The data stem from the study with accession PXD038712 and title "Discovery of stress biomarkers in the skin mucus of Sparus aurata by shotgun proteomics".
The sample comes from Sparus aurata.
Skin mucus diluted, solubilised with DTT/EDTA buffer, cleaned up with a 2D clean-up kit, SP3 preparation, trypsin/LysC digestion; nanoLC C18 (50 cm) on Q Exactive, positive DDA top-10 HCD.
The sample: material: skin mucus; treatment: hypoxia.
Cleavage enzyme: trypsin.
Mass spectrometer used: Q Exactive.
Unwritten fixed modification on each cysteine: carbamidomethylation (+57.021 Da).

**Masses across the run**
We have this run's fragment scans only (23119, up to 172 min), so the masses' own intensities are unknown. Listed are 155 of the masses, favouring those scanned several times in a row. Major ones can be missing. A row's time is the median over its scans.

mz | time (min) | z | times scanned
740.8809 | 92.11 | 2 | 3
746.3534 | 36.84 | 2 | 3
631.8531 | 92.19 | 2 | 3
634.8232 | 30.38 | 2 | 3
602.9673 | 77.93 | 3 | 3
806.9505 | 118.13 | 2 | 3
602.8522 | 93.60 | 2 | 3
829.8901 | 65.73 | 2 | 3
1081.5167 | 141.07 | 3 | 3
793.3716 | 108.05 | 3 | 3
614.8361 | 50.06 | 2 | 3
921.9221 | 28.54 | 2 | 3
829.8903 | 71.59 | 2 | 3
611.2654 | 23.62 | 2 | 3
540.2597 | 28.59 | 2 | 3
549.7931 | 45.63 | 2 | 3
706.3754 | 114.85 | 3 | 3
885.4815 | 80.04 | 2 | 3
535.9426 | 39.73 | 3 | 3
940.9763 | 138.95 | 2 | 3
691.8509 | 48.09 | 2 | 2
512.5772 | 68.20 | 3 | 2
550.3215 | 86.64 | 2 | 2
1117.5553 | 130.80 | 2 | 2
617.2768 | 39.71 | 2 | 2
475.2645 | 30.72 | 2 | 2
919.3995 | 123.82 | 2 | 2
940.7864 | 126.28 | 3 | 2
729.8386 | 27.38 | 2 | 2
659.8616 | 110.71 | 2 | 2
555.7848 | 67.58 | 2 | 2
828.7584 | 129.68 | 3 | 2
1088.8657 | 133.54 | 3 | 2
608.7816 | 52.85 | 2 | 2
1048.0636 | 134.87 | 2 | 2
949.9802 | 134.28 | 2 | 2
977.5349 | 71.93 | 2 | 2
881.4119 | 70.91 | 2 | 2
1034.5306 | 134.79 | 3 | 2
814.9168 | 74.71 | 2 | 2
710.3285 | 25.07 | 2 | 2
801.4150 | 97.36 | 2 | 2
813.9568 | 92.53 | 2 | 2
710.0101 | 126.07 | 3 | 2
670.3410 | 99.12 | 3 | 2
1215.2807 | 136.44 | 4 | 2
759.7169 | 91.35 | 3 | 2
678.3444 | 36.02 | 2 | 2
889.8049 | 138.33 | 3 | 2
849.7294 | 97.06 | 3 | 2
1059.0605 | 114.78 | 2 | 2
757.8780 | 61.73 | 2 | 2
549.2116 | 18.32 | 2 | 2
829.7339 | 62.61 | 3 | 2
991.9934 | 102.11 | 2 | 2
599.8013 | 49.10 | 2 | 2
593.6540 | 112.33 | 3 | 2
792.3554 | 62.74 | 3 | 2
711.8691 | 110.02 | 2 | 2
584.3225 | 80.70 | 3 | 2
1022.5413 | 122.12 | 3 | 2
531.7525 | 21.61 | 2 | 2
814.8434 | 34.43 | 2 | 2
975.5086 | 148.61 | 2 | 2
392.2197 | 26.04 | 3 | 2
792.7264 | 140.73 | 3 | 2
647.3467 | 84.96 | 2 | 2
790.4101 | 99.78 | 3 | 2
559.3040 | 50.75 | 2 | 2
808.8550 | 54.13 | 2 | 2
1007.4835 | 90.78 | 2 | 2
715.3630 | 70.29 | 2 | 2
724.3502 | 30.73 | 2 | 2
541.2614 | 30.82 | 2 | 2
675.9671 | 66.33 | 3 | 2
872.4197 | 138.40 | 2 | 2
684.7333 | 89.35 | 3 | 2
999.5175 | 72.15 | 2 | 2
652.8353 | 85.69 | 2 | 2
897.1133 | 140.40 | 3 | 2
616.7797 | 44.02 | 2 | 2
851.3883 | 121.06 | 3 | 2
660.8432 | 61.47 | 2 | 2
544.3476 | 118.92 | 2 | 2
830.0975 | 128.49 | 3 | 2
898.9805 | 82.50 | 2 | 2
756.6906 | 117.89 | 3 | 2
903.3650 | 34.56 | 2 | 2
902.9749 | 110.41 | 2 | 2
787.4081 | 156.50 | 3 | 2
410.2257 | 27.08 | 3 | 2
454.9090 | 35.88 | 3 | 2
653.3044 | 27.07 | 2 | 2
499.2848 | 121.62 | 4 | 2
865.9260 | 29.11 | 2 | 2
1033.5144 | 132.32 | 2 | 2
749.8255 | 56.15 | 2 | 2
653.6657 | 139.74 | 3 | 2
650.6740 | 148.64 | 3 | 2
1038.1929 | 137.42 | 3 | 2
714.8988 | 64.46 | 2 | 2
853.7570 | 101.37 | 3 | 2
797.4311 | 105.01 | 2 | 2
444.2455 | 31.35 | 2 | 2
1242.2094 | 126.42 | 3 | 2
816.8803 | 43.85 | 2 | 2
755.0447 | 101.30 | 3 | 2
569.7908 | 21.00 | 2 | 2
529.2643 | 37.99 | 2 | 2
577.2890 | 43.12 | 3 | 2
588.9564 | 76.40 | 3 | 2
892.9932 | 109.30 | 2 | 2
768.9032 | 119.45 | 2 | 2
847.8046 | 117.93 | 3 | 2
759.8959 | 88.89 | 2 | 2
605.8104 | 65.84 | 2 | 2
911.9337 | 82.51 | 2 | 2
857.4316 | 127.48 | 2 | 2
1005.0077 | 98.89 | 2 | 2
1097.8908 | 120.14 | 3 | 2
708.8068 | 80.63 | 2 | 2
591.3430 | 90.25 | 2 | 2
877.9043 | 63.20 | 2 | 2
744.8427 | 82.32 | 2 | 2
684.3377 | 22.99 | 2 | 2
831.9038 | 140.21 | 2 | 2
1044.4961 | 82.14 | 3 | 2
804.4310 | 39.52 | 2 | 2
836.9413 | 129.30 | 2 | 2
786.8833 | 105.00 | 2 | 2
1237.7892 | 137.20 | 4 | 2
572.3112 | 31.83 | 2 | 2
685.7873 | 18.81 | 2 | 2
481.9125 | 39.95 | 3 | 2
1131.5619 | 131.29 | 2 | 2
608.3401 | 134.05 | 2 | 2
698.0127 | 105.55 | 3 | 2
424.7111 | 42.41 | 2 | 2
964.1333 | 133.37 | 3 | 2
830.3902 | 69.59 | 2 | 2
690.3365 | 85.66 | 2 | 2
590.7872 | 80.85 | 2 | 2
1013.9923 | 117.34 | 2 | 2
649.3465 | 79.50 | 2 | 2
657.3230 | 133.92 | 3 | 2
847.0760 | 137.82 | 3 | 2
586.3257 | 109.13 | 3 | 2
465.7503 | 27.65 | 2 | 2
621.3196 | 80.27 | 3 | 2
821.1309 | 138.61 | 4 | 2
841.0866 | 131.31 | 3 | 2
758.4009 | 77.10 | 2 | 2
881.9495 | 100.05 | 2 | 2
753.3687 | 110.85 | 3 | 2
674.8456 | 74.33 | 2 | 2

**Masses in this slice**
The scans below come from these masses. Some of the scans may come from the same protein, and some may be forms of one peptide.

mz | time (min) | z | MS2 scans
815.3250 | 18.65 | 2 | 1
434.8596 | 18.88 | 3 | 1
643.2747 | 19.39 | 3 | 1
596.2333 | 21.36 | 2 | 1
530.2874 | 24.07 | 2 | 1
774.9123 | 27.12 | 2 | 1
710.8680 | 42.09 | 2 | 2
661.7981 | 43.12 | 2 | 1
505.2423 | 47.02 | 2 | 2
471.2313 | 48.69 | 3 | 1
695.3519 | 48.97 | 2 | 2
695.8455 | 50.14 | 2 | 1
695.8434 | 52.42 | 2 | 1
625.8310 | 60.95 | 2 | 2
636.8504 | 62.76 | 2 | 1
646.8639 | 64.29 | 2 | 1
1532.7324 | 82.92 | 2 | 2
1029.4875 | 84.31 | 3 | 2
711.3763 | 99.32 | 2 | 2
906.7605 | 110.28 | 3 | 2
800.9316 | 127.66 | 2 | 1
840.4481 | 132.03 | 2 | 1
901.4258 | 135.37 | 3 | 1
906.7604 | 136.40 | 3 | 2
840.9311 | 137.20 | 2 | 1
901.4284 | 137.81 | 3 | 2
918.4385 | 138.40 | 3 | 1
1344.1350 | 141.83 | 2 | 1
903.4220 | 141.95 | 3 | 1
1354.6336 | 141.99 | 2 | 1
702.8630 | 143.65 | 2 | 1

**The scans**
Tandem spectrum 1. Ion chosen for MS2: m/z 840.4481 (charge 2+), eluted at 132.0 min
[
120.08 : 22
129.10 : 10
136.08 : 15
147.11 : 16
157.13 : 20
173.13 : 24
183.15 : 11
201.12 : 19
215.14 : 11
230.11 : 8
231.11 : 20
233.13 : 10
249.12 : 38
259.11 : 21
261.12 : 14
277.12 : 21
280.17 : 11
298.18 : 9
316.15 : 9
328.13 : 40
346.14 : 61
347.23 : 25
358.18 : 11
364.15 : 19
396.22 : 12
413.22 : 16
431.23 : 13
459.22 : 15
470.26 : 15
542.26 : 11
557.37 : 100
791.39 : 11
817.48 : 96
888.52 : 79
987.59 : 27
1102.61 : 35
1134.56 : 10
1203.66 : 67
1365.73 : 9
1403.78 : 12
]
Labelled peaks: y1 147.11, y3 347.23, y5 557.37, y7 817.48, y8 888.52, y9 987.59, y10 1102.61, y11 1203.66, y13 1403.78, b2 277.12, b3 364.15, y1-H2O 129.10, b2-H2O 259.11, b3-H2O 346.14, b4-H2O 459.22, a2 249.12, internal SI-CO 173.13, internal SI 201.12, internal IT 215.14, internal PY-CO 233.13, internal PY 261.12, internal PIS-H2O 280.17, internal PIS 298.18, internal TDV 316.15, internal PYP 358.18, internal VAPY 431.23, immonium F 120.08, immonium Y 136.08
Leading candidate: EFSITDVAPYPISLK [99%]
Source protein: Heat shock protein 4b (HSPA4, A0A671WZR4)

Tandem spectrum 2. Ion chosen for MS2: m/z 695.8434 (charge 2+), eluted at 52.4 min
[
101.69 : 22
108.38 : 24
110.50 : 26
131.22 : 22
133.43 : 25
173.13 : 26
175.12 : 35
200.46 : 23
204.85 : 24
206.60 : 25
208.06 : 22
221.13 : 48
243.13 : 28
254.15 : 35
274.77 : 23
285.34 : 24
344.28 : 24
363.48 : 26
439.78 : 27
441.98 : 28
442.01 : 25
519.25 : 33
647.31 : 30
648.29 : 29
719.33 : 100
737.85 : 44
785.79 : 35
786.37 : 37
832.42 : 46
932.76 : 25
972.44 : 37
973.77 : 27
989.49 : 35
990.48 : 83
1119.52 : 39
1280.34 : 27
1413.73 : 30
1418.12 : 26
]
Labelled peaks: y1 175.12, y4 519.25, y5 648.29, y6 719.33, y7 832.42, y9 990.48, y10 1119.52, b3-H2O 254.15
Leading candidate: ASLEGTLAETQN(deam)R [85%]; ASLEGTLAETQ(deam)NR [15%]
Source protein: Keratin, type I cytoskeletal 13-like (LOC115575999, A0A671WEC4) (or a close relative)

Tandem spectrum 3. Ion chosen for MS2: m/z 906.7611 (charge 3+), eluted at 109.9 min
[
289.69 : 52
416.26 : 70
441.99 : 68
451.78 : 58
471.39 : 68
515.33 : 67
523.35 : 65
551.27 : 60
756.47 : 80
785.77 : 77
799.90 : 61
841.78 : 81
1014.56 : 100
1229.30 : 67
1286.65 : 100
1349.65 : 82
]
Labelled peaks: y3 416.26, y4 515.33, y6 756.47, y8 1014.56, y11 1349.65
Leading candidate: YGM(ox)QLAGYQNQVGMM(ox)EEQLVQLR [35%]; YGM(ox)QLAGYQNQVGM(ox)MEEQLVQLR [20%]
Source protein: Keratin, type I cytoskeletal 13-like (LOC115575999, A0A671WEC4) (or a close relative), if the peptide is right

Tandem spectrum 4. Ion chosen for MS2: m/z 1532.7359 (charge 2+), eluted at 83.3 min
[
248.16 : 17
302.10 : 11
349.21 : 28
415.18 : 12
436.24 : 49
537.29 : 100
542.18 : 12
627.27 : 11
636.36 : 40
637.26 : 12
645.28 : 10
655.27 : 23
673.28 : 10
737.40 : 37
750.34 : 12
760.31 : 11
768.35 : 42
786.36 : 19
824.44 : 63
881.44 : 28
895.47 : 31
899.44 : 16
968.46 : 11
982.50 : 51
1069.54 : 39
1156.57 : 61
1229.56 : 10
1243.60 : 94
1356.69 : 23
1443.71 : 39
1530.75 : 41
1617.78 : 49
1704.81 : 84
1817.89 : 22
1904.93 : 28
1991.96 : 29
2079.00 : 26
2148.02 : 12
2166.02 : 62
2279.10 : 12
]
Labelled peaks: y2 248.16, y3 349.21, y4 436.24, y5 537.29, y6 636.36, y7 737.40, y8 824.44, y9 895.47, y10 982.50, y11 1069.54, y12 1156.57, y13 1243.60, y14 1356.69, y15 1443.71, y16 1530.75, y17 1617.78, y18 1704.81, y19 1817.89, y20 1904.93, y21 1991.96, y22 2079.00, y23 2166.02, y24 2279.10, b9 786.36, b10 899.44, y23-H2O 2148.02, b9-H2O 768.35, b10-H2O 881.44, b11-H2O 968.46, b14-H2O 1229.56, internal DGE 302.10, internal LDGE 415.18
Leading candidate: LLDGEGGGSISSSSLSSSSLSSSSASTVTSTTK [99%]
Source protein: Keratin, type I cytoskeletal 13-like (LOC115575999, A0A671WEC4) (or a close relative)

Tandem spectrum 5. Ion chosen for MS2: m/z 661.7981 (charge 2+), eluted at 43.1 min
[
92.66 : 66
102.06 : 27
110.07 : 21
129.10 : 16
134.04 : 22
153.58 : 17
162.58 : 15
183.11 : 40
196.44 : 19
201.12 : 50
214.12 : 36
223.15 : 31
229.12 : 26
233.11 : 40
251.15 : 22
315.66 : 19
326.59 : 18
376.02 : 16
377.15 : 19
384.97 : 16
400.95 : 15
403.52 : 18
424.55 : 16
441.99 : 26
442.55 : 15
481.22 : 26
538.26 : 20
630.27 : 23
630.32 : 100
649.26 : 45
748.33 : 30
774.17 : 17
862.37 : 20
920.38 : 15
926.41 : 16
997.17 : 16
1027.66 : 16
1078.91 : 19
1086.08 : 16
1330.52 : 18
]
Labelled peaks: y1 134.04, y2 233.11, b3 377.15, b6 649.26, b7 748.33, b8 862.37, immonium E 102.06
Leading candidate: TQM(ox)SGQVNVEVD [99%]
Source protein: Keratin, type I cytoskeletal 13-like (LOC115575999, A0A671WEC4) (or a close relative)

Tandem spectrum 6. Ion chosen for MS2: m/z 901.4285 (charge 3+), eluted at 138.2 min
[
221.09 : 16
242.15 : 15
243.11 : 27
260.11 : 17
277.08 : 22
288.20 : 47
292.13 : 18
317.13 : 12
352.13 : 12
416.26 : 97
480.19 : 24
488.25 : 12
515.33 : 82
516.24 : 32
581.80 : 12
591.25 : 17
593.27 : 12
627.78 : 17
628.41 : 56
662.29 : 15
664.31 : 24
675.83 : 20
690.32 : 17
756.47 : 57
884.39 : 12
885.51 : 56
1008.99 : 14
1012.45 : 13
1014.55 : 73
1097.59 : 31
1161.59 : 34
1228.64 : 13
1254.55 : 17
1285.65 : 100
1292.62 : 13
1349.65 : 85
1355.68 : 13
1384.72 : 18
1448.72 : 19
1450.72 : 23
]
Labelled peaks: y2 288.20, y3 416.26, y4 515.33, y5 628.41, y6 756.47, y7 885.51, y8 1014.55, y9 1161.59, y10 1292.62, y11 1349.65, y12 1448.72, b2 221.09, b3 352.13, b4 480.19, b5 593.27, b6 664.31, b8 884.39, b9 1012.45, b11 1254.55, y9-CH4SO 1097.59, y10-CH4SO 1228.64, y11-CH4SO 1285.65, y12-CH4SO 1384.72, internal QL 242.15, internal QN 243.11, internal MQ 260.11, internal M(ox)E 277.08, internal YQ 292.13, internal GMQ 317.13
Leading candidate: YGMQLAGYQNQVGMM(ox)EEQLVQLR [98%]
Source protein: Keratin, type I cytoskeletal 13-like (LOC115575999, A0A671WEC4) (or a close relative)

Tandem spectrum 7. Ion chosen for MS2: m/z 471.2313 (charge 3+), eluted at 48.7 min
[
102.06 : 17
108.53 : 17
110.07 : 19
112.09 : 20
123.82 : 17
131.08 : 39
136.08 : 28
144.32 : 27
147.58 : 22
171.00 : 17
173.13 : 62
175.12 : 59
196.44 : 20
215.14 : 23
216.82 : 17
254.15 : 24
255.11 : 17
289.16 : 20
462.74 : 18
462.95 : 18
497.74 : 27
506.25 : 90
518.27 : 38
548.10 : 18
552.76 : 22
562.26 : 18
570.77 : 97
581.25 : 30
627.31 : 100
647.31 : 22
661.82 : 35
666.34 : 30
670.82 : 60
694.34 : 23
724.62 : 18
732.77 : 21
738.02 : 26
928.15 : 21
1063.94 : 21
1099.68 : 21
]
Labelled peaks: y1 175.12, y2 289.16, y4 518.27, y5 647.31, y10++ 570.77, y11++ 627.31, y12++ 670.82, b6 581.25, b7 694.34, y10-NH3++ 562.26, y12-H2O++ 661.82, b3-H2O 254.15, a2 131.08, a7 666.34, internal TL 215.14, immonium E 102.06, immonium R-NH3 112.09
Leading candidate: ASLEGTLAETQNR + a sodium ion in place of a proton (+21.982 Da) (site open) [90%]
Source protein: Keratin, type I cytoskeletal 13-like (LOC115575999, A0A671WEC4) (or a close relative)

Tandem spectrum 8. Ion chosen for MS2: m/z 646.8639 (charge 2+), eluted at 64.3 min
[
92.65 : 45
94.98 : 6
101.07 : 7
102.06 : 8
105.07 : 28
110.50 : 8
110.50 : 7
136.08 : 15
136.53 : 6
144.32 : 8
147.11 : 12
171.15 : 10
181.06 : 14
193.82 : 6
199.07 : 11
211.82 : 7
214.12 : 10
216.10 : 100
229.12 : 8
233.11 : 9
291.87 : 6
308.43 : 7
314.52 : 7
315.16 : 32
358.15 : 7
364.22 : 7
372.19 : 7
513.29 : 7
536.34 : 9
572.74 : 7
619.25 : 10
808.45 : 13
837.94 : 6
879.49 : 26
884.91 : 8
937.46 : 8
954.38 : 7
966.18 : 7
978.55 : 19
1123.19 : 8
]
Labelled peaks: y1 147.11, y4 536.34, y7 808.45, y8 879.49, y9 978.55, b2 216.10, b3 315.16, b2-NH3 199.07, immonium Q 101.07, immonium Y 136.08
Leading candidate: SQVVAGTNYLLK [99%]
Source protein: Cystatin-B (LOC115570103, A0A671W695)

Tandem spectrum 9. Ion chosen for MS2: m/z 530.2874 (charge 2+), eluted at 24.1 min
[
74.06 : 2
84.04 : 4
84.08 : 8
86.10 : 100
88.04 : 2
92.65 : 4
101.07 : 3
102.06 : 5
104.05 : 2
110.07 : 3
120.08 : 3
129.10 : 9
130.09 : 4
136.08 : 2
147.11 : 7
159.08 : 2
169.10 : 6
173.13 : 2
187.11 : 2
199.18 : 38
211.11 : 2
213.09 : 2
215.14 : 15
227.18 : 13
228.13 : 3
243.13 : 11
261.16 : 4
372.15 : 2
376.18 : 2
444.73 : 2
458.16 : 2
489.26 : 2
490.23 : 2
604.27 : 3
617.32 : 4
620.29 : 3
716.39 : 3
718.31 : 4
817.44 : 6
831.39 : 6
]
Labelled peaks: y1 147.11, y4 489.26, y5 617.32, y6 716.39, y7 817.44, b2 243.13, y1-H2O 129.10, y1-NH3 130.09, a2 215.14, internal VQ 228.13, internal QNE 372.15, immonium T 74.06, immonium E-H2O 84.04, immonium K-NH3 84.08, immonium L/I 86.10, immonium Q 101.07, immonium E 102.06
Leading candidate: LETVQNEVK [99%]
Source protein: Si:ch211-243g18.2 (si:ch211-243g18.2, A0A671XZM5)

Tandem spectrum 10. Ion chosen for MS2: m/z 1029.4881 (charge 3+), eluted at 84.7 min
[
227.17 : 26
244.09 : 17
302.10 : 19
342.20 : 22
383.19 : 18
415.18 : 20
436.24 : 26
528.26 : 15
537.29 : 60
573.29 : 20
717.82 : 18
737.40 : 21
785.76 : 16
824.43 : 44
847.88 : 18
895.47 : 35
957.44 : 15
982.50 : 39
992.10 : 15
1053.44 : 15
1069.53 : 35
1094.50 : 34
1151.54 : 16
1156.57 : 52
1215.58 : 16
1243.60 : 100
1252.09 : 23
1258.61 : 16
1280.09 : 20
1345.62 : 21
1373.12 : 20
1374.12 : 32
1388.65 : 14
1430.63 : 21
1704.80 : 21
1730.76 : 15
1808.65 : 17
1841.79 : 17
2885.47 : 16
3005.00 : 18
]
Labelled peaks: no assignments
Leading candidate: no reliable match

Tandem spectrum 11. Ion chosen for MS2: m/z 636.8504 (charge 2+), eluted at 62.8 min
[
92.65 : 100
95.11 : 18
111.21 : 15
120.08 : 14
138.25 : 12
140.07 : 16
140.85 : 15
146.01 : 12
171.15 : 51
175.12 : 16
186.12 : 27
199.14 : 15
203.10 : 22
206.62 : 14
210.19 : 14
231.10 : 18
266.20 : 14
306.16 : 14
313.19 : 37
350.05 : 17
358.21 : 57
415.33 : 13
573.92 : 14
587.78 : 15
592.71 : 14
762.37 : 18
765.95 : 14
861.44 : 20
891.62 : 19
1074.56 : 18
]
Labelled peaks: y3 358.21, y6 762.37, y7 861.44, y9 1074.56, b2 199.14, b3 313.19, a2 171.15, immonium F 120.08
Leading candidate: VVNVVQFEPNK [99%]
Source protein: Glycine--tRNA ligase (GARS1, A0A671WF47)

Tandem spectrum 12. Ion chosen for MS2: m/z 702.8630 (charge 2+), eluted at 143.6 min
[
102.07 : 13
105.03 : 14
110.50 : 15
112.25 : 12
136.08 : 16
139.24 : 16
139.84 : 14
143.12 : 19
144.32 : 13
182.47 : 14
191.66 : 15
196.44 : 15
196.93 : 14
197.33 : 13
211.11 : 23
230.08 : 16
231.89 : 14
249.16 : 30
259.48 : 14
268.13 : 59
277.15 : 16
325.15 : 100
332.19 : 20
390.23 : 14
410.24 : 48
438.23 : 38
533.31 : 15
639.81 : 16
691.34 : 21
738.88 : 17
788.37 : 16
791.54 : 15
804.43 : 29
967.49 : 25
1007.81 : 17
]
Labelled peaks: y3 332.19, y6 691.34, y7 804.43, y8 967.49, b2 211.11, b3 268.13, b4 325.15, b5 438.23, a5 410.24, internal DN 230.08, internal IY-CO 249.16, internal IY 277.15, internal IYL 390.23, immonium Y 136.08
Leading candidate: IN(-nh3)GGIYLMIDNAK [75%]
Source protein: Keratin, type I cytoskeletal 13-like (LOC115575999, A0A671WEC4) (or a close relative), if the peptide is right

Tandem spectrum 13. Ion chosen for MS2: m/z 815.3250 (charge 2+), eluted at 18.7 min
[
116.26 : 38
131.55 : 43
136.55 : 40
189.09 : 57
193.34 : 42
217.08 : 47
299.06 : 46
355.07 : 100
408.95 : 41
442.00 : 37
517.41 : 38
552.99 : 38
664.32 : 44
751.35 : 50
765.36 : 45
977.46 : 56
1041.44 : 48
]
Labelled peaks: y6 664.32, y7 765.36, y9 1041.44, b2 217.08, a2 189.09
Leading candidate: SENEEM(ox)ETTTEEGK [90%]
Source protein: Heat shock protein 4b (HSPA4, A0A671WZR4)

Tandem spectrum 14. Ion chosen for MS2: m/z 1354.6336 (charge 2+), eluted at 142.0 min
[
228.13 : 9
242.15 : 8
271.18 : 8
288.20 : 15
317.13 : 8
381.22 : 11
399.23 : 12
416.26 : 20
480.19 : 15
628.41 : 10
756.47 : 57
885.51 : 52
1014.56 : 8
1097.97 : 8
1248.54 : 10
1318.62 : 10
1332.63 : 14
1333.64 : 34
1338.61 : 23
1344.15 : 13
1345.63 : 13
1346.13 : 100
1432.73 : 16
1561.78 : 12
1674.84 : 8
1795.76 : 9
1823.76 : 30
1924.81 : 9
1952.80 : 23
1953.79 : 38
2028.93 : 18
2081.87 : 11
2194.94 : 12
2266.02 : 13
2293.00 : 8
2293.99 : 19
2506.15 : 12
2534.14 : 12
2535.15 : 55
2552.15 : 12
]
Labelled peaks: no assignments
Leading candidate: no confident match

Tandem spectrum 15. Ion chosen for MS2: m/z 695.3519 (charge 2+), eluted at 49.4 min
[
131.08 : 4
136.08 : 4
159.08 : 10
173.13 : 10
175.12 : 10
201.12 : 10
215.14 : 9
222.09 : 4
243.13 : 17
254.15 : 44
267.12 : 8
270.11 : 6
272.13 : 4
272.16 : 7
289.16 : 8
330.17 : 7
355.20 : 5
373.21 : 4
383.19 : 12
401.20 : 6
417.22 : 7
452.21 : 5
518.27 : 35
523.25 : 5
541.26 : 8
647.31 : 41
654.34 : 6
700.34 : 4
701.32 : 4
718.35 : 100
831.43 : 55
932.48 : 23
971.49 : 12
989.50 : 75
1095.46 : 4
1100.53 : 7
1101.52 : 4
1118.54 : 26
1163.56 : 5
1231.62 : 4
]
Relative to scan 2, the neutral mass is about 0.98 Da lighter. The peaks in common include scan 2's y1. Shifted by that mass: that scan's y4 to 518.27, y5 to 647.31, y6 to 718.35, y7 to 831.43, y9 to 989.50.
Labelled peaks: y1 175.12, y2 289.16, y3 417.22, y4 518.27, y5 647.31, y6 718.35, y7 831.43, y8 932.48, y9 989.50, y10 1118.54, y11 1231.62, b2 159.08, b3 272.16, b4 401.20, y2-NH3 272.13, y6-H2O 700.34, y6-NH3 701.32, y9-H2O 971.49, y10-H2O 1100.53, y10-NH3 1101.52, b3-H2O 254.15, b4-H2O 383.19, b6-H2O 541.26, b7-H2O 654.34, a2 131.08, a4 373.21, internal SL-CO 173.13, internal SL 201.12, internal TL 215.14, internal LE 243.13, internal SLE 330.17
Leading candidate: ASLEGTLAETQNR [99%]
Source protein: Keratin, type I cytoskeletal 13-like (LOC115575999, A0A671WEC4) (or a close relative)

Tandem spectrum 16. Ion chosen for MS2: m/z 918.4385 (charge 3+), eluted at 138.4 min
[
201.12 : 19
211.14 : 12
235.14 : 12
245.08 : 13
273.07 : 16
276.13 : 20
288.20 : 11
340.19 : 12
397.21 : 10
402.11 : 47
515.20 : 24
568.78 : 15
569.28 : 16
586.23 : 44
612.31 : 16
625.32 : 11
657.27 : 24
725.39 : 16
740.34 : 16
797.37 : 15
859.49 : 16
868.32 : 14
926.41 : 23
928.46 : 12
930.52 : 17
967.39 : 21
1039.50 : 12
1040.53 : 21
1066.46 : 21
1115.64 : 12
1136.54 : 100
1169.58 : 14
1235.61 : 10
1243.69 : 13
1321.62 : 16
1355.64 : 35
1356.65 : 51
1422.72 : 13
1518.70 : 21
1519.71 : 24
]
Labelled peaks: y3 397.21, y5 625.32, y6 740.34, y7 797.37, y8 926.41, y9 1039.50, y10 1136.54, y10++ 568.78, y11 1235.61, b5 612.31, b6 725.39, b9 1040.53, b10 1169.58, b12 1355.64, b13 1518.70, a2 201.12, internal PI 211.14, internal DE 245.08, internal PIE 340.19, y10++ isotope 569.28, b12 isotope 1356.65, b13 isotope 1519.71
Leading candidate: DIFVHISDIEGEYVPIEGDEVSYK [90%]
Source protein: Calcium regulated heat stable protein 1 (carhsp1, A0A671XST8)

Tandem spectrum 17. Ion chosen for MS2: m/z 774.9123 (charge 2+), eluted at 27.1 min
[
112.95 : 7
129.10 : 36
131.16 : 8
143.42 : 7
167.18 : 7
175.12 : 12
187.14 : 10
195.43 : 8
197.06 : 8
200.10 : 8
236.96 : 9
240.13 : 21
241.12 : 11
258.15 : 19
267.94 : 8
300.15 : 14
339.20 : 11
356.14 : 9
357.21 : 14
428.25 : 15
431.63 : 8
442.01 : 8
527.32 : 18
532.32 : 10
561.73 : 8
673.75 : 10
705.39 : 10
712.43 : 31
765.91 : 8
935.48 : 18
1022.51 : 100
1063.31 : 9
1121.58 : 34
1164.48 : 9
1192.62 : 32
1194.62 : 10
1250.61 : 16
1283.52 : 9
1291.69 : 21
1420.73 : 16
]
Labelled peaks: y1 175.12, y6 705.39, y8 935.48, y9 1022.51, y10 1121.58, y11 1192.62, y12 1291.69, y13 1420.73, b2 258.15, b3 357.21, b4 428.25, b5 527.32, b2-H2O 240.13, b2-NH3 241.12, b3-H2O 339.20, precursor-H2O++ 765.91, internal EVA 300.15
Leading candidate: KEVAVSTETLQTSR [99%]
Source protein: Keratin, type I cytoskeletal 13-like (LOC115575999, A0A671WEC4) (or a close relative)

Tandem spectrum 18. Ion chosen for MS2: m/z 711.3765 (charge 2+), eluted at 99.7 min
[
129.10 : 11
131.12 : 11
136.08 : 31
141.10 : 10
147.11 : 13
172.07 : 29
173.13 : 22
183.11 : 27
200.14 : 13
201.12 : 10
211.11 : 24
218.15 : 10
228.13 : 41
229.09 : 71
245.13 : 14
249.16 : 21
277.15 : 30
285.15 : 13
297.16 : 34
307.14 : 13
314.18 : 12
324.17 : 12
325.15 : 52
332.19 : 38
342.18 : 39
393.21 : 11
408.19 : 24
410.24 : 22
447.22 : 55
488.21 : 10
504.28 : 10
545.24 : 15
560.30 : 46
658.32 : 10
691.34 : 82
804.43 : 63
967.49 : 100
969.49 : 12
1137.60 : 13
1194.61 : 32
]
Labelled peaks: y1 147.11, y2 218.15, y3 332.19, y4 447.22, y5 560.30, y6 691.34, y7 804.43, y8 967.49, y10 1137.60, y11 1194.61, b2 228.13, b3 285.15, b4 342.18, y1-H2O 129.10, y2-NH3 201.12, y3-H2O 314.18, b2-NH3 211.11, b4-H2O 324.17, b4-NH3 325.15, a2 200.14, internal NG 172.07, internal NGG 229.09, internal LM 245.13, internal IY-CO 249.16, internal IY 277.15, internal YLM 408.19, immonium Y 136.08
Leading candidate: INGGIYLMIDNAK [99%]
Source protein: Keratin, type I cytoskeletal 13-like (LOC115575999, A0A671WEC4) (or a close relative)

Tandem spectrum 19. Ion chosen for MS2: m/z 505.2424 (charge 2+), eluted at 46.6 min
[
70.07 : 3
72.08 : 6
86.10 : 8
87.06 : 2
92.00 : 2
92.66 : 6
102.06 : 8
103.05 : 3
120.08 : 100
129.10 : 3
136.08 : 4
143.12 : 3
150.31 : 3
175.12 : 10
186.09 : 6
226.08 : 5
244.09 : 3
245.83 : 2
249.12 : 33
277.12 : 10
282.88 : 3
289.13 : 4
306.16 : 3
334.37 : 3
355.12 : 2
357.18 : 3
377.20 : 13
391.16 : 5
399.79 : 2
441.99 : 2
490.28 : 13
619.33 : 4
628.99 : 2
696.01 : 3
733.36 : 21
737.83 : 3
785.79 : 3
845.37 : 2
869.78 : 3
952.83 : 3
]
Labelled peaks: y1 175.12, y2 306.16, y3 377.20, y4 490.28, y5 619.33, y6 733.36, b2 277.12, b3 391.16, y2-NH3 289.13, a2 249.12, internal EN-H2O 226.08, internal EN 244.09, internal NEL 357.18, immonium L/I 86.10, immonium N 87.06, immonium E 102.06, immonium F 120.08
Leading candidate: FENELAMR [99%]
Source protein: Keratin, type I cytoskeletal 13-like (LOC115575999, A0A671WEC4) (or a close relative)

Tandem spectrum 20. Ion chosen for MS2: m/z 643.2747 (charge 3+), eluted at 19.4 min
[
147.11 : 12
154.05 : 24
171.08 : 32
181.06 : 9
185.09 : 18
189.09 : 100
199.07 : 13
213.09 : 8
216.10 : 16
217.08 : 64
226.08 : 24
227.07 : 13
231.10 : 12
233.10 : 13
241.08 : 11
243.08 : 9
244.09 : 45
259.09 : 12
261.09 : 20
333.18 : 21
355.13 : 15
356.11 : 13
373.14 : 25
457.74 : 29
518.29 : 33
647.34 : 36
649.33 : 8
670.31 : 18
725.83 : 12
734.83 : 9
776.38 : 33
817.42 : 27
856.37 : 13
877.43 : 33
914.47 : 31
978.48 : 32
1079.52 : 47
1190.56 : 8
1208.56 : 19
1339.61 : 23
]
Labelled peaks: y1 147.11, y3 333.18, y5 518.29, y6 647.34, y7 776.38, y8 877.43, y9 978.48, y10 1079.52, y11 1208.56, y12 1339.61, y12++ 670.31, y13++ 734.83, y15++ 856.37, b2 217.08, y11-H2O 1190.56, y13-H2O++ 725.83, b2-H2O 199.07, a2 189.09, internal ET-H2O 213.09, internal EN-CO 216.10, internal EN-H2O 226.08, internal ET 231.10, internal EM-CO 233.10, internal EE-H2O 241.08, internal EM-H2O 243.08, internal EN 244.09, internal EE 259.09, internal EM 261.09, internal ENE-H2O 355.13, internal ENE 373.14
Leading candidate: SENEEMETTTEEGKGEK [99%]
Source protein: Heat shock protein 4b (HSPA4, A0A671WZR4)

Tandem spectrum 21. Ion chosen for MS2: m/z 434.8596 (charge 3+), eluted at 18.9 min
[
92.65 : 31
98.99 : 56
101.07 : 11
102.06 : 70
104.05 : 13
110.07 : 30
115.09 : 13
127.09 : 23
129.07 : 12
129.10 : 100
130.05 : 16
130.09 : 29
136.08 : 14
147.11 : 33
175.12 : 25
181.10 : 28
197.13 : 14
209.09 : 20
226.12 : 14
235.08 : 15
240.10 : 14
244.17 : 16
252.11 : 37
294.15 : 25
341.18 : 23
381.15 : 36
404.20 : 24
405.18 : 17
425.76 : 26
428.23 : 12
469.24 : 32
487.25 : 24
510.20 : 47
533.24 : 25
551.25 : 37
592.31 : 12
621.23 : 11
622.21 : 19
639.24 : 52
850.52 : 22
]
Labelled peaks: y1 147.11, y2 294.15, y4 551.25, b2 252.11, b3 381.15, b4 510.20, b5 639.24, y1-H2O 129.10, y1-NH3 130.09, y3-H2O 404.20, y3-NH3 405.18, y4-CH4SO 487.25, y4-H2O 533.24, b2-NH3 235.08, b5-H2O 621.23, b5-NH3 622.21, immonium Q 101.07, immonium E 102.06, immonium M 104.05, immonium H 110.07
Leading candidate: NHEEELEQM(ox)K [99%]
Source protein: Si:ch211-243g18.2 (si:ch211-243g18.2, A0A671XZM5)

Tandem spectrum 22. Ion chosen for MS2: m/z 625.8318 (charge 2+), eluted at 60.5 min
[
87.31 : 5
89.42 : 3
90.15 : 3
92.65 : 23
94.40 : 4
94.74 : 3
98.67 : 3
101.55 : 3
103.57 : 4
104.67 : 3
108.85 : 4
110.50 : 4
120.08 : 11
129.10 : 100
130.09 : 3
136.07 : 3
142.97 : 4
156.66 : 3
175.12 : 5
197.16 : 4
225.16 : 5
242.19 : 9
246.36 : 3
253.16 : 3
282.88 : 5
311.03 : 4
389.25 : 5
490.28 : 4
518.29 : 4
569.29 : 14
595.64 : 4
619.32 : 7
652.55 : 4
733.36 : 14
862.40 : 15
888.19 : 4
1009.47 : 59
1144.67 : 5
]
Compared with scan 19, this peptide measures about 241.18 Da heavier. The peaks in common include scan 19's y1, y4, y5 and y6. Shifted by that mass: that scan's b2 to 518.29 (b4 here).
Labelled peaks: y1 175.12, y4 490.28, y5 619.32, y6 733.36, y7 862.40, y8 1009.47, y9++ 569.29, b2 242.19, b3 389.25, b4 518.29, b2-NH3 225.16, immonium F 120.08
Leading candidate: LKFENELAMR [99%]
Source protein: Keratin, type I cytoskeletal 13-like (LOC115575999, A0A671WEC4) (or a close relative)

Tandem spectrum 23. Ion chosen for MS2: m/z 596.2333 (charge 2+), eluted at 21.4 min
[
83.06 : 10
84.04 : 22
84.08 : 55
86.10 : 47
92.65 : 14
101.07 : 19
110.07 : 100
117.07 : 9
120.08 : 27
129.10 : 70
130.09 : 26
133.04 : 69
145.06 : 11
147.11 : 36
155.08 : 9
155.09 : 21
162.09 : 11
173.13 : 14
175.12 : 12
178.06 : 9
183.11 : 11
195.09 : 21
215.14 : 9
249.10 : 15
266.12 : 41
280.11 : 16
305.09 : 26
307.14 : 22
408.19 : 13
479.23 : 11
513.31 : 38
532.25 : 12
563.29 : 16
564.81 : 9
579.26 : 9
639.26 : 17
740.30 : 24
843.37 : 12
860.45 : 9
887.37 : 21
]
Labelled peaks: y1 147.11, y2 307.14, y3 408.19, y4 479.23, y5 639.26, y6 740.30, y7 887.37, b2 145.06, b3 305.09, y1-H2O 129.10, y1-NH3 130.09, a2 117.07, immonium K-NH3 84.08, immonium F 120.08, immonium C(cam) 133.04
Leading candidate: SGCFTCATCK [99%]
Source protein: Cysteine and glycine-rich protein 1 (CSRP1, A0A671WEY6)

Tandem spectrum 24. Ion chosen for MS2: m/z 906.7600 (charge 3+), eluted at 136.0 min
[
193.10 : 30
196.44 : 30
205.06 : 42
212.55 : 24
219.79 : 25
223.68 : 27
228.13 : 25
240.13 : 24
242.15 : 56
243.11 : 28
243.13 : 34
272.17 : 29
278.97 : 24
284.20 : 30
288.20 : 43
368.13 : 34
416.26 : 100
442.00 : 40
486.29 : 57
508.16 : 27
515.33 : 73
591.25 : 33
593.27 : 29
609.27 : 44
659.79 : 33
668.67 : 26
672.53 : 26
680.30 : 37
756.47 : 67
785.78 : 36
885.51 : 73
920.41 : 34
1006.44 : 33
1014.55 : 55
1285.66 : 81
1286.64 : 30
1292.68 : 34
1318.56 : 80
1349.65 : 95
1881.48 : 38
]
Relative to scan 6, this peptide measures about 15.99 Da heavier. Recurring here: scan 6's y2, y3, y4, y6, y7, y8 and y11. Shifted by that mass: scan 6's b3 to 368.13, b5 to 609.27, b6 to 680.30.
Labelled peaks: y2 288.20, y3 416.26, y4 515.33, y6 756.47, y7 885.51, y8 1014.55, y11 1349.65, b3 368.13, b5 609.27, b6 680.30, y11-CH4SO 1285.66, a2 193.10, internal GM(ox) 205.06, internal QV 228.13, internal QL 242.15, internal QN 243.11
Leading candidate: YGM(ox)QLAGYQNQVGMM(ox)EEQLVQLR [55%]; YGM(ox)QLAGYQNQVGM(ox)MEEQLVQLR [35%]
Source protein: Keratin, type I cytoskeletal 13-like (LOC115575999, A0A671WEC4) (or a close relative)

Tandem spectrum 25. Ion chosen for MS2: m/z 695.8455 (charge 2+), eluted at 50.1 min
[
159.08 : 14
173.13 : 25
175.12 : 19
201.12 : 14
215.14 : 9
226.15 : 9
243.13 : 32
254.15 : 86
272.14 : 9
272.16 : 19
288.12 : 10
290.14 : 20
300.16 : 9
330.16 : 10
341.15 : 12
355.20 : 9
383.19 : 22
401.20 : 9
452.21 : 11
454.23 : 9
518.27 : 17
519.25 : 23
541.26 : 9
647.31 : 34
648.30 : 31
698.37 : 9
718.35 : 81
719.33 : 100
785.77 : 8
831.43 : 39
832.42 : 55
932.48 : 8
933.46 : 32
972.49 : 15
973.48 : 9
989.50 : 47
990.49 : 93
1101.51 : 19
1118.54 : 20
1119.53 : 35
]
Same precursor as scan 2, but 2 min earlier. Recurring here: that scan's y1, y4, y5, y6, y7, y9 and y10.
Labelled peaks: y1 175.12, y2 290.14, y4 519.25, y5 648.30, y6 719.33, y7 832.42, y8 933.46, y9 990.49, y10 1119.53, b2 159.08, b3 272.16, b4 401.20, b10 973.48, y2-H2O 272.14, y10-H2O 1101.51, b3-H2O 254.15, b4-H2O 383.19, b6-H2O 541.26, internal SL-CO 173.13, internal SL 201.12, internal TL 215.14, internal LE 243.13, internal EGT 288.12, internal LEG 300.16, internal SLE 330.16
Leading candidate: ASLEGTLAETQN(deam)R [90%]; ASLEGTLAETQ(deam)NR [5%]
Source protein: Keratin, type I cytoskeletal 13-like (LOC115575999, A0A671WEC4) (or a close relative)

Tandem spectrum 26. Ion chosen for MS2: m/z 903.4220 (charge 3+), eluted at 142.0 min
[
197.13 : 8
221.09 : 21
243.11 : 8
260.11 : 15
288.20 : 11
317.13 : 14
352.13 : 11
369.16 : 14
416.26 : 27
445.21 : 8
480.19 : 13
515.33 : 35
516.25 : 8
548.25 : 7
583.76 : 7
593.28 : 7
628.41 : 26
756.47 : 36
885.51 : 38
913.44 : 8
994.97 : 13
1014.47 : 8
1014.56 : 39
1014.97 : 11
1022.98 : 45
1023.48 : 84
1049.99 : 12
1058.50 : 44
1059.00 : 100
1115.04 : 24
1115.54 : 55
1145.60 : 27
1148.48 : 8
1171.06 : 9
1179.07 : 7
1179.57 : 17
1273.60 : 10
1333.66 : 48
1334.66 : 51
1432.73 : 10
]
Labelled peaks: no assignments
Leading candidate: unassigned

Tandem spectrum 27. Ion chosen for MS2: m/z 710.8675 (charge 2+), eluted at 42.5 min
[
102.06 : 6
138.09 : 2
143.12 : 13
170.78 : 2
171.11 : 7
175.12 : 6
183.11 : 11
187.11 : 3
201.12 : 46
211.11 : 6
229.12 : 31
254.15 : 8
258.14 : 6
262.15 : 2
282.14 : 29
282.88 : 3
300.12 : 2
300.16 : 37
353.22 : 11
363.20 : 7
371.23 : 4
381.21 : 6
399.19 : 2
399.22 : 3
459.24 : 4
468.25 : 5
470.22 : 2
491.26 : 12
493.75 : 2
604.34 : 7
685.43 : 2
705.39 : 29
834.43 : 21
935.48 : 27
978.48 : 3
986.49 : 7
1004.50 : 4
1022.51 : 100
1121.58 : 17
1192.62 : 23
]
Against scan 17, the neutral mass is about 128.09 Da lighter. Recurring here: scan 17's y1, y6, y8, y9, y10 and y11. Shifted by that mass: scan 17's b3 to 229.12 (b2 here), b4 to 300.16 (b3 here), b5 to 399.22 (b4 here).
Labelled peaks: y1 175.12, y2 262.15, y3 363.20, y4 491.26, y5 604.34, y6 705.39, y7 834.43, y8 935.48, y8++ 468.25, y9 1022.51, y10 1121.58, y11 1192.62, b2 229.12, b3 300.16, b4 399.22, y8-H2O++ 459.24, y9-H2O 1004.50, b2-H2O 211.11, b3-H2O 282.14, b4-H2O 381.21, a1 102.06, a2 201.12, a4 371.23, internal VA-CO 143.12, internal VA 171.11, internal VS 187.11, internal AVS 258.14
Leading candidate: EVAVSTETLQTSR [99%]
Source protein: Keratin, type I cytoskeletal 13-like (LOC115575999, A0A671WEC4) (or a close relative)

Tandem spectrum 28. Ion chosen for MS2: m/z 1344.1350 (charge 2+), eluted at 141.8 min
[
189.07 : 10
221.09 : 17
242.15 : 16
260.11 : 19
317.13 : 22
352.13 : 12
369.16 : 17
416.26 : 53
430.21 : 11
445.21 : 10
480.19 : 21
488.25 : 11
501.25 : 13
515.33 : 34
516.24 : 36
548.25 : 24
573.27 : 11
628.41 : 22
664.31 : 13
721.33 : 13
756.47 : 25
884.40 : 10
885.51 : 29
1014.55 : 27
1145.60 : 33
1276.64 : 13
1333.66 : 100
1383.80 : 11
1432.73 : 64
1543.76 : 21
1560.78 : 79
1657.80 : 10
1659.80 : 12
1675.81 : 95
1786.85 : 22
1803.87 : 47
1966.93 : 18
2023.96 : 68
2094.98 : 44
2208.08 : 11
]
Against scan 6, the neutral mass is about 15.01 Da lighter. Recurring here: scan 6's b6, b8, y3, y4, y5, y6, y7 and y8.
Labelled peaks: y3 416.26, y4 515.33, y5 628.41, y6 756.47, y7 885.51, y8 1014.55, y9 1145.60, y10 1276.64, y11 1333.66, y12 1432.73, y13 1560.78, y14 1675.81, y15 1803.87, y16 1966.93, y17 2023.96, y18 2094.98, y19 2208.08, b2 221.09, b3 352.13, b4 480.19, b6 664.31, b7 721.33, b8 884.40, y13-NH3 1543.76, y14-H2O 1657.80, y15-NH3 1786.85, internal GM 189.07, internal QL 242.15, internal MQ 260.11, internal GMQ 317.13, internal GMQL 430.21
Leading candidate: YGMQLAGYQN(deam)QVGMMEEQLVQLR [98%]
Source protein: Keratin, type I cytoskeletal 13-like (LOC115575999, A0A671WEC4) (or a close relative)

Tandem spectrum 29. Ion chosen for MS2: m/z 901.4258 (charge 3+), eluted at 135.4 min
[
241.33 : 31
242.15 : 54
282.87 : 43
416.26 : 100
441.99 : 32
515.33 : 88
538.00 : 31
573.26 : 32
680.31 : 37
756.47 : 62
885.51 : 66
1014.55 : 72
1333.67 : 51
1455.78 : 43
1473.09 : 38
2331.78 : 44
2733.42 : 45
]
The same precursor as scan 6, but 3 min earlier. A modification may sit on another residue here, which would move the fragments between the two sites. The peaks in common include that scan's y3, y4, y6, y7 and y8.
Labelled peaks: y3 416.26, y4 515.33, y6 756.47, y7 885.51, y8 1014.55, y11 1333.67, b6 680.31, internal QL 242.15
Leading candidate: YGM(ox)QLAGYQNQVGMMEEQLVQLR [90%]
Source protein: Keratin, type I cytoskeletal 13-like (LOC115575999, A0A671WEC4) (or a close relative)

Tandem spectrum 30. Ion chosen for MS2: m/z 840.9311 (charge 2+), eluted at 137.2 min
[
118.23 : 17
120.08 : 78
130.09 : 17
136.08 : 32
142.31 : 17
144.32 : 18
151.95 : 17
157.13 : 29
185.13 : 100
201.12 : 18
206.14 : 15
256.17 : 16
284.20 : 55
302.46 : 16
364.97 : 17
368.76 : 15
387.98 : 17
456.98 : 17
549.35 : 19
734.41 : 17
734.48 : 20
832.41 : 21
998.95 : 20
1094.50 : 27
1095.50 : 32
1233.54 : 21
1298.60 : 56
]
Labelled peaks: y8 832.41, y10 1094.50, y12 1298.60, b2 185.13, b3 284.20, y1-NH3 130.09, y2-NH3 201.12, a2 157.13, internal VVG 256.17, immonium F 120.08, y10 isotope 1095.50
Leading candidate: IAVVGFFDDLEGEAAK [90%]
Source protein: Protein disulfide-isomerase (LOC115582785, A0A671XF93)

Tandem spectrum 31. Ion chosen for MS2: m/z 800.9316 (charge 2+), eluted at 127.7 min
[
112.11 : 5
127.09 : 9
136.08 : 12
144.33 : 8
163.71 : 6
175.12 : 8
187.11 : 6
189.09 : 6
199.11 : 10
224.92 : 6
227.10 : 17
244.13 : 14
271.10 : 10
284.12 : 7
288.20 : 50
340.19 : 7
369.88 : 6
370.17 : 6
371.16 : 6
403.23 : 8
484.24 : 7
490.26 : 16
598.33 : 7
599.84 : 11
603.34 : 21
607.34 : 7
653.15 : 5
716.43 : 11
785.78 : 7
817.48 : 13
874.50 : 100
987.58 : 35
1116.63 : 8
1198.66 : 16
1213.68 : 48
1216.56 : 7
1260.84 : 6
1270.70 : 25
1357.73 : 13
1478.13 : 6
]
Labelled peaks: y1 175.12, y2 288.20, y3 403.23, y4 490.26, y5 603.34, y6 716.43, y7 817.48, y8 874.50, y9 987.58, y10 1116.63, y11 1213.68, y11++ 607.34, y12 1270.70, y13 1357.73, b3 244.13, y11-H2O++ 598.33, b5-H2O 370.17, internal VS 187.11, internal PE-CO 199.11, internal PE 227.10, internal GPE 284.12, internal PEL 340.19, internal SGPE 371.16
Leading candidate: SGVSGPELGTILSDLR [99%]
Source protein: Si:ch211-243g18.2 (si:ch211-243g18.2, A0A671XZM5)

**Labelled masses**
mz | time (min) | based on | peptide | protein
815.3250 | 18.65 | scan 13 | SENEEM(ox)ETTTEEGK | HSPA4
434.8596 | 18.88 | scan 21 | NHEEELEQM(ox)K | si:ch211-243g18.2
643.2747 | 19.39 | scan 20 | SENEEMETTTEEGKGEK | HSPA4
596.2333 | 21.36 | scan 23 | SGCFTCATCK | CSRP1
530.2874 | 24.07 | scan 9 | LETVQNEVK | si:ch211-243g18.2
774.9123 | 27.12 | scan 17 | KEVAVSTETLQTSR | Keratin, type I cytoskeletal 13-like (A0A671WEC4) (or a close relative)
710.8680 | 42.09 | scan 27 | EVAVSTETLQTSR | Keratin, type I cytoskeletal 13-like (A0A671WEC4) (or a close relative)
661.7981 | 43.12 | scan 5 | TQM(ox)SGQVNVEVD | Keratin, type I cytoskeletal 13-like (A0A671WEC4) (or a close relative)
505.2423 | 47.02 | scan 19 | FENELAMR | Keratin, type I cytoskeletal 13-like (A0A671WEC4) (or a close relative)
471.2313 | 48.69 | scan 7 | ASLEGTLAETQNR + a sodium ion in place of a proton (+21.982 Da) (site open) | Keratin, type I cytoskeletal 13-like (A0A671WEC4) (or a close relative)
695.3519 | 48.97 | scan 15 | ASLEGTLAETQNR | Keratin, type I cytoskeletal 13-like (A0A671WEC4) (or a close relative)
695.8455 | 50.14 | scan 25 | ASLEGTLAETQN(deam)R (site uncertain) | Keratin, type I cytoskeletal 13-like (A0A671WEC4) (or a close relative)
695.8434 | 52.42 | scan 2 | ASLEGTLAETQN(deam)R (site uncertain) | Keratin, type I cytoskeletal 13-like (A0A671WEC4) (or a close relative)
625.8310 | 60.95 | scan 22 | LKFENELAMR | Keratin, type I cytoskeletal 13-like (A0A671WEC4) (or a close relative)
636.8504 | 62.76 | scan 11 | VVNVVQFEPNK | GARS1
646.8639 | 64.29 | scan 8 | SQVVAGTNYLLK | Cystatin-B (A0A671W695)
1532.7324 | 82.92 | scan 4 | LLDGEGGGSISSSSLSSSSLSSSSASTVTSTTK | Keratin, type I cytoskeletal 13-like (A0A671WEC4) (or a close relative)
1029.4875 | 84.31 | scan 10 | no label | -
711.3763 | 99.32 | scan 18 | INGGIYLMIDNAK | Keratin, type I cytoskeletal 13-like (A0A671WEC4) (or a close relative)
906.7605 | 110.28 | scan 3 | YGM(ox)QLAGYQNQVGMM(ox)EEQLVQLR (only a guess) | Keratin, type I cytoskeletal 13-like (A0A671WEC4) (or a close relative), if the peptide is right
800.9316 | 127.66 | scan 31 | SGVSGPELGTILSDLR | si:ch211-243g18.2
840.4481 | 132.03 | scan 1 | EFSITDVAPYPISLK | HSPA4
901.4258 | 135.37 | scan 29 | YGM(ox)QLAGYQNQVGMMEEQLVQLR | Keratin, type I cytoskeletal 13-like (A0A671WEC4) (or a close relative)
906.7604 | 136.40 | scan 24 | YGM(ox)QLAGYQNQVGMM(ox)EEQLVQLR (site uncertain) | Keratin, type I cytoskeletal 13-like (A0A671WEC4) (or a close relative)
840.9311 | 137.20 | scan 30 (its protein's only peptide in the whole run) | IAVVGFFDDLEGEAAK | Protein disulfide-isomerase (A0A671XF93) (rests on one peptide)
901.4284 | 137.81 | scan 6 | YGMQLAGYQNQVGMM(ox)EEQLVQLR | Keratin, type I cytoskeletal 13-like (A0A671WEC4) (or a close relative)
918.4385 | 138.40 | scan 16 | DIFVHISDIEGEYVPIEGDEVSYK | carhsp1
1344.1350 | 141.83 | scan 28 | YGMQLAGYQN(deam)QVGMMEEQLVQLR | Keratin, type I cytoskeletal 13-like (A0A671WEC4) (or a close relative)
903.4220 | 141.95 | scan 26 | no label | -
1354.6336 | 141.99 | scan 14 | no label | -
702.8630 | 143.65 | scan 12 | IN(-nh3)GGIYLMIDNAK (uncertain) | Keratin, type I cytoskeletal 13-like (A0A671WEC4) (or a close relative), if the peptide is right

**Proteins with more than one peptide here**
- Scans 1, 13 and 20: 3 peptides of Heat shock protein 4b (HSPA4, A0A671WZR4). These scans cover residues 391-405 and 551-567 of its 849 residues.
- Scans 2, 4, 5, 6, 7, 15, 17, 18, 19, 22, 24, 25, 27, 28 and 29: 9 peptides of Keratin, type I cytoskeletal 13-like (LOC115575999, A0A671WEC4). These scans cover residues 166-178, 186-195, 246-257, 299-312, 337-372 and 402-434 of its 461 residues. Scans 3 and 12 may belong here too.
- Scans 9, 21 and 31: 3 peptides of Si:ch211-243g18.2 (si:ch211-243g18.2, A0A671XZM5). These scans cover residues 207-216, 230-245 and 267-275 of its 429 residues.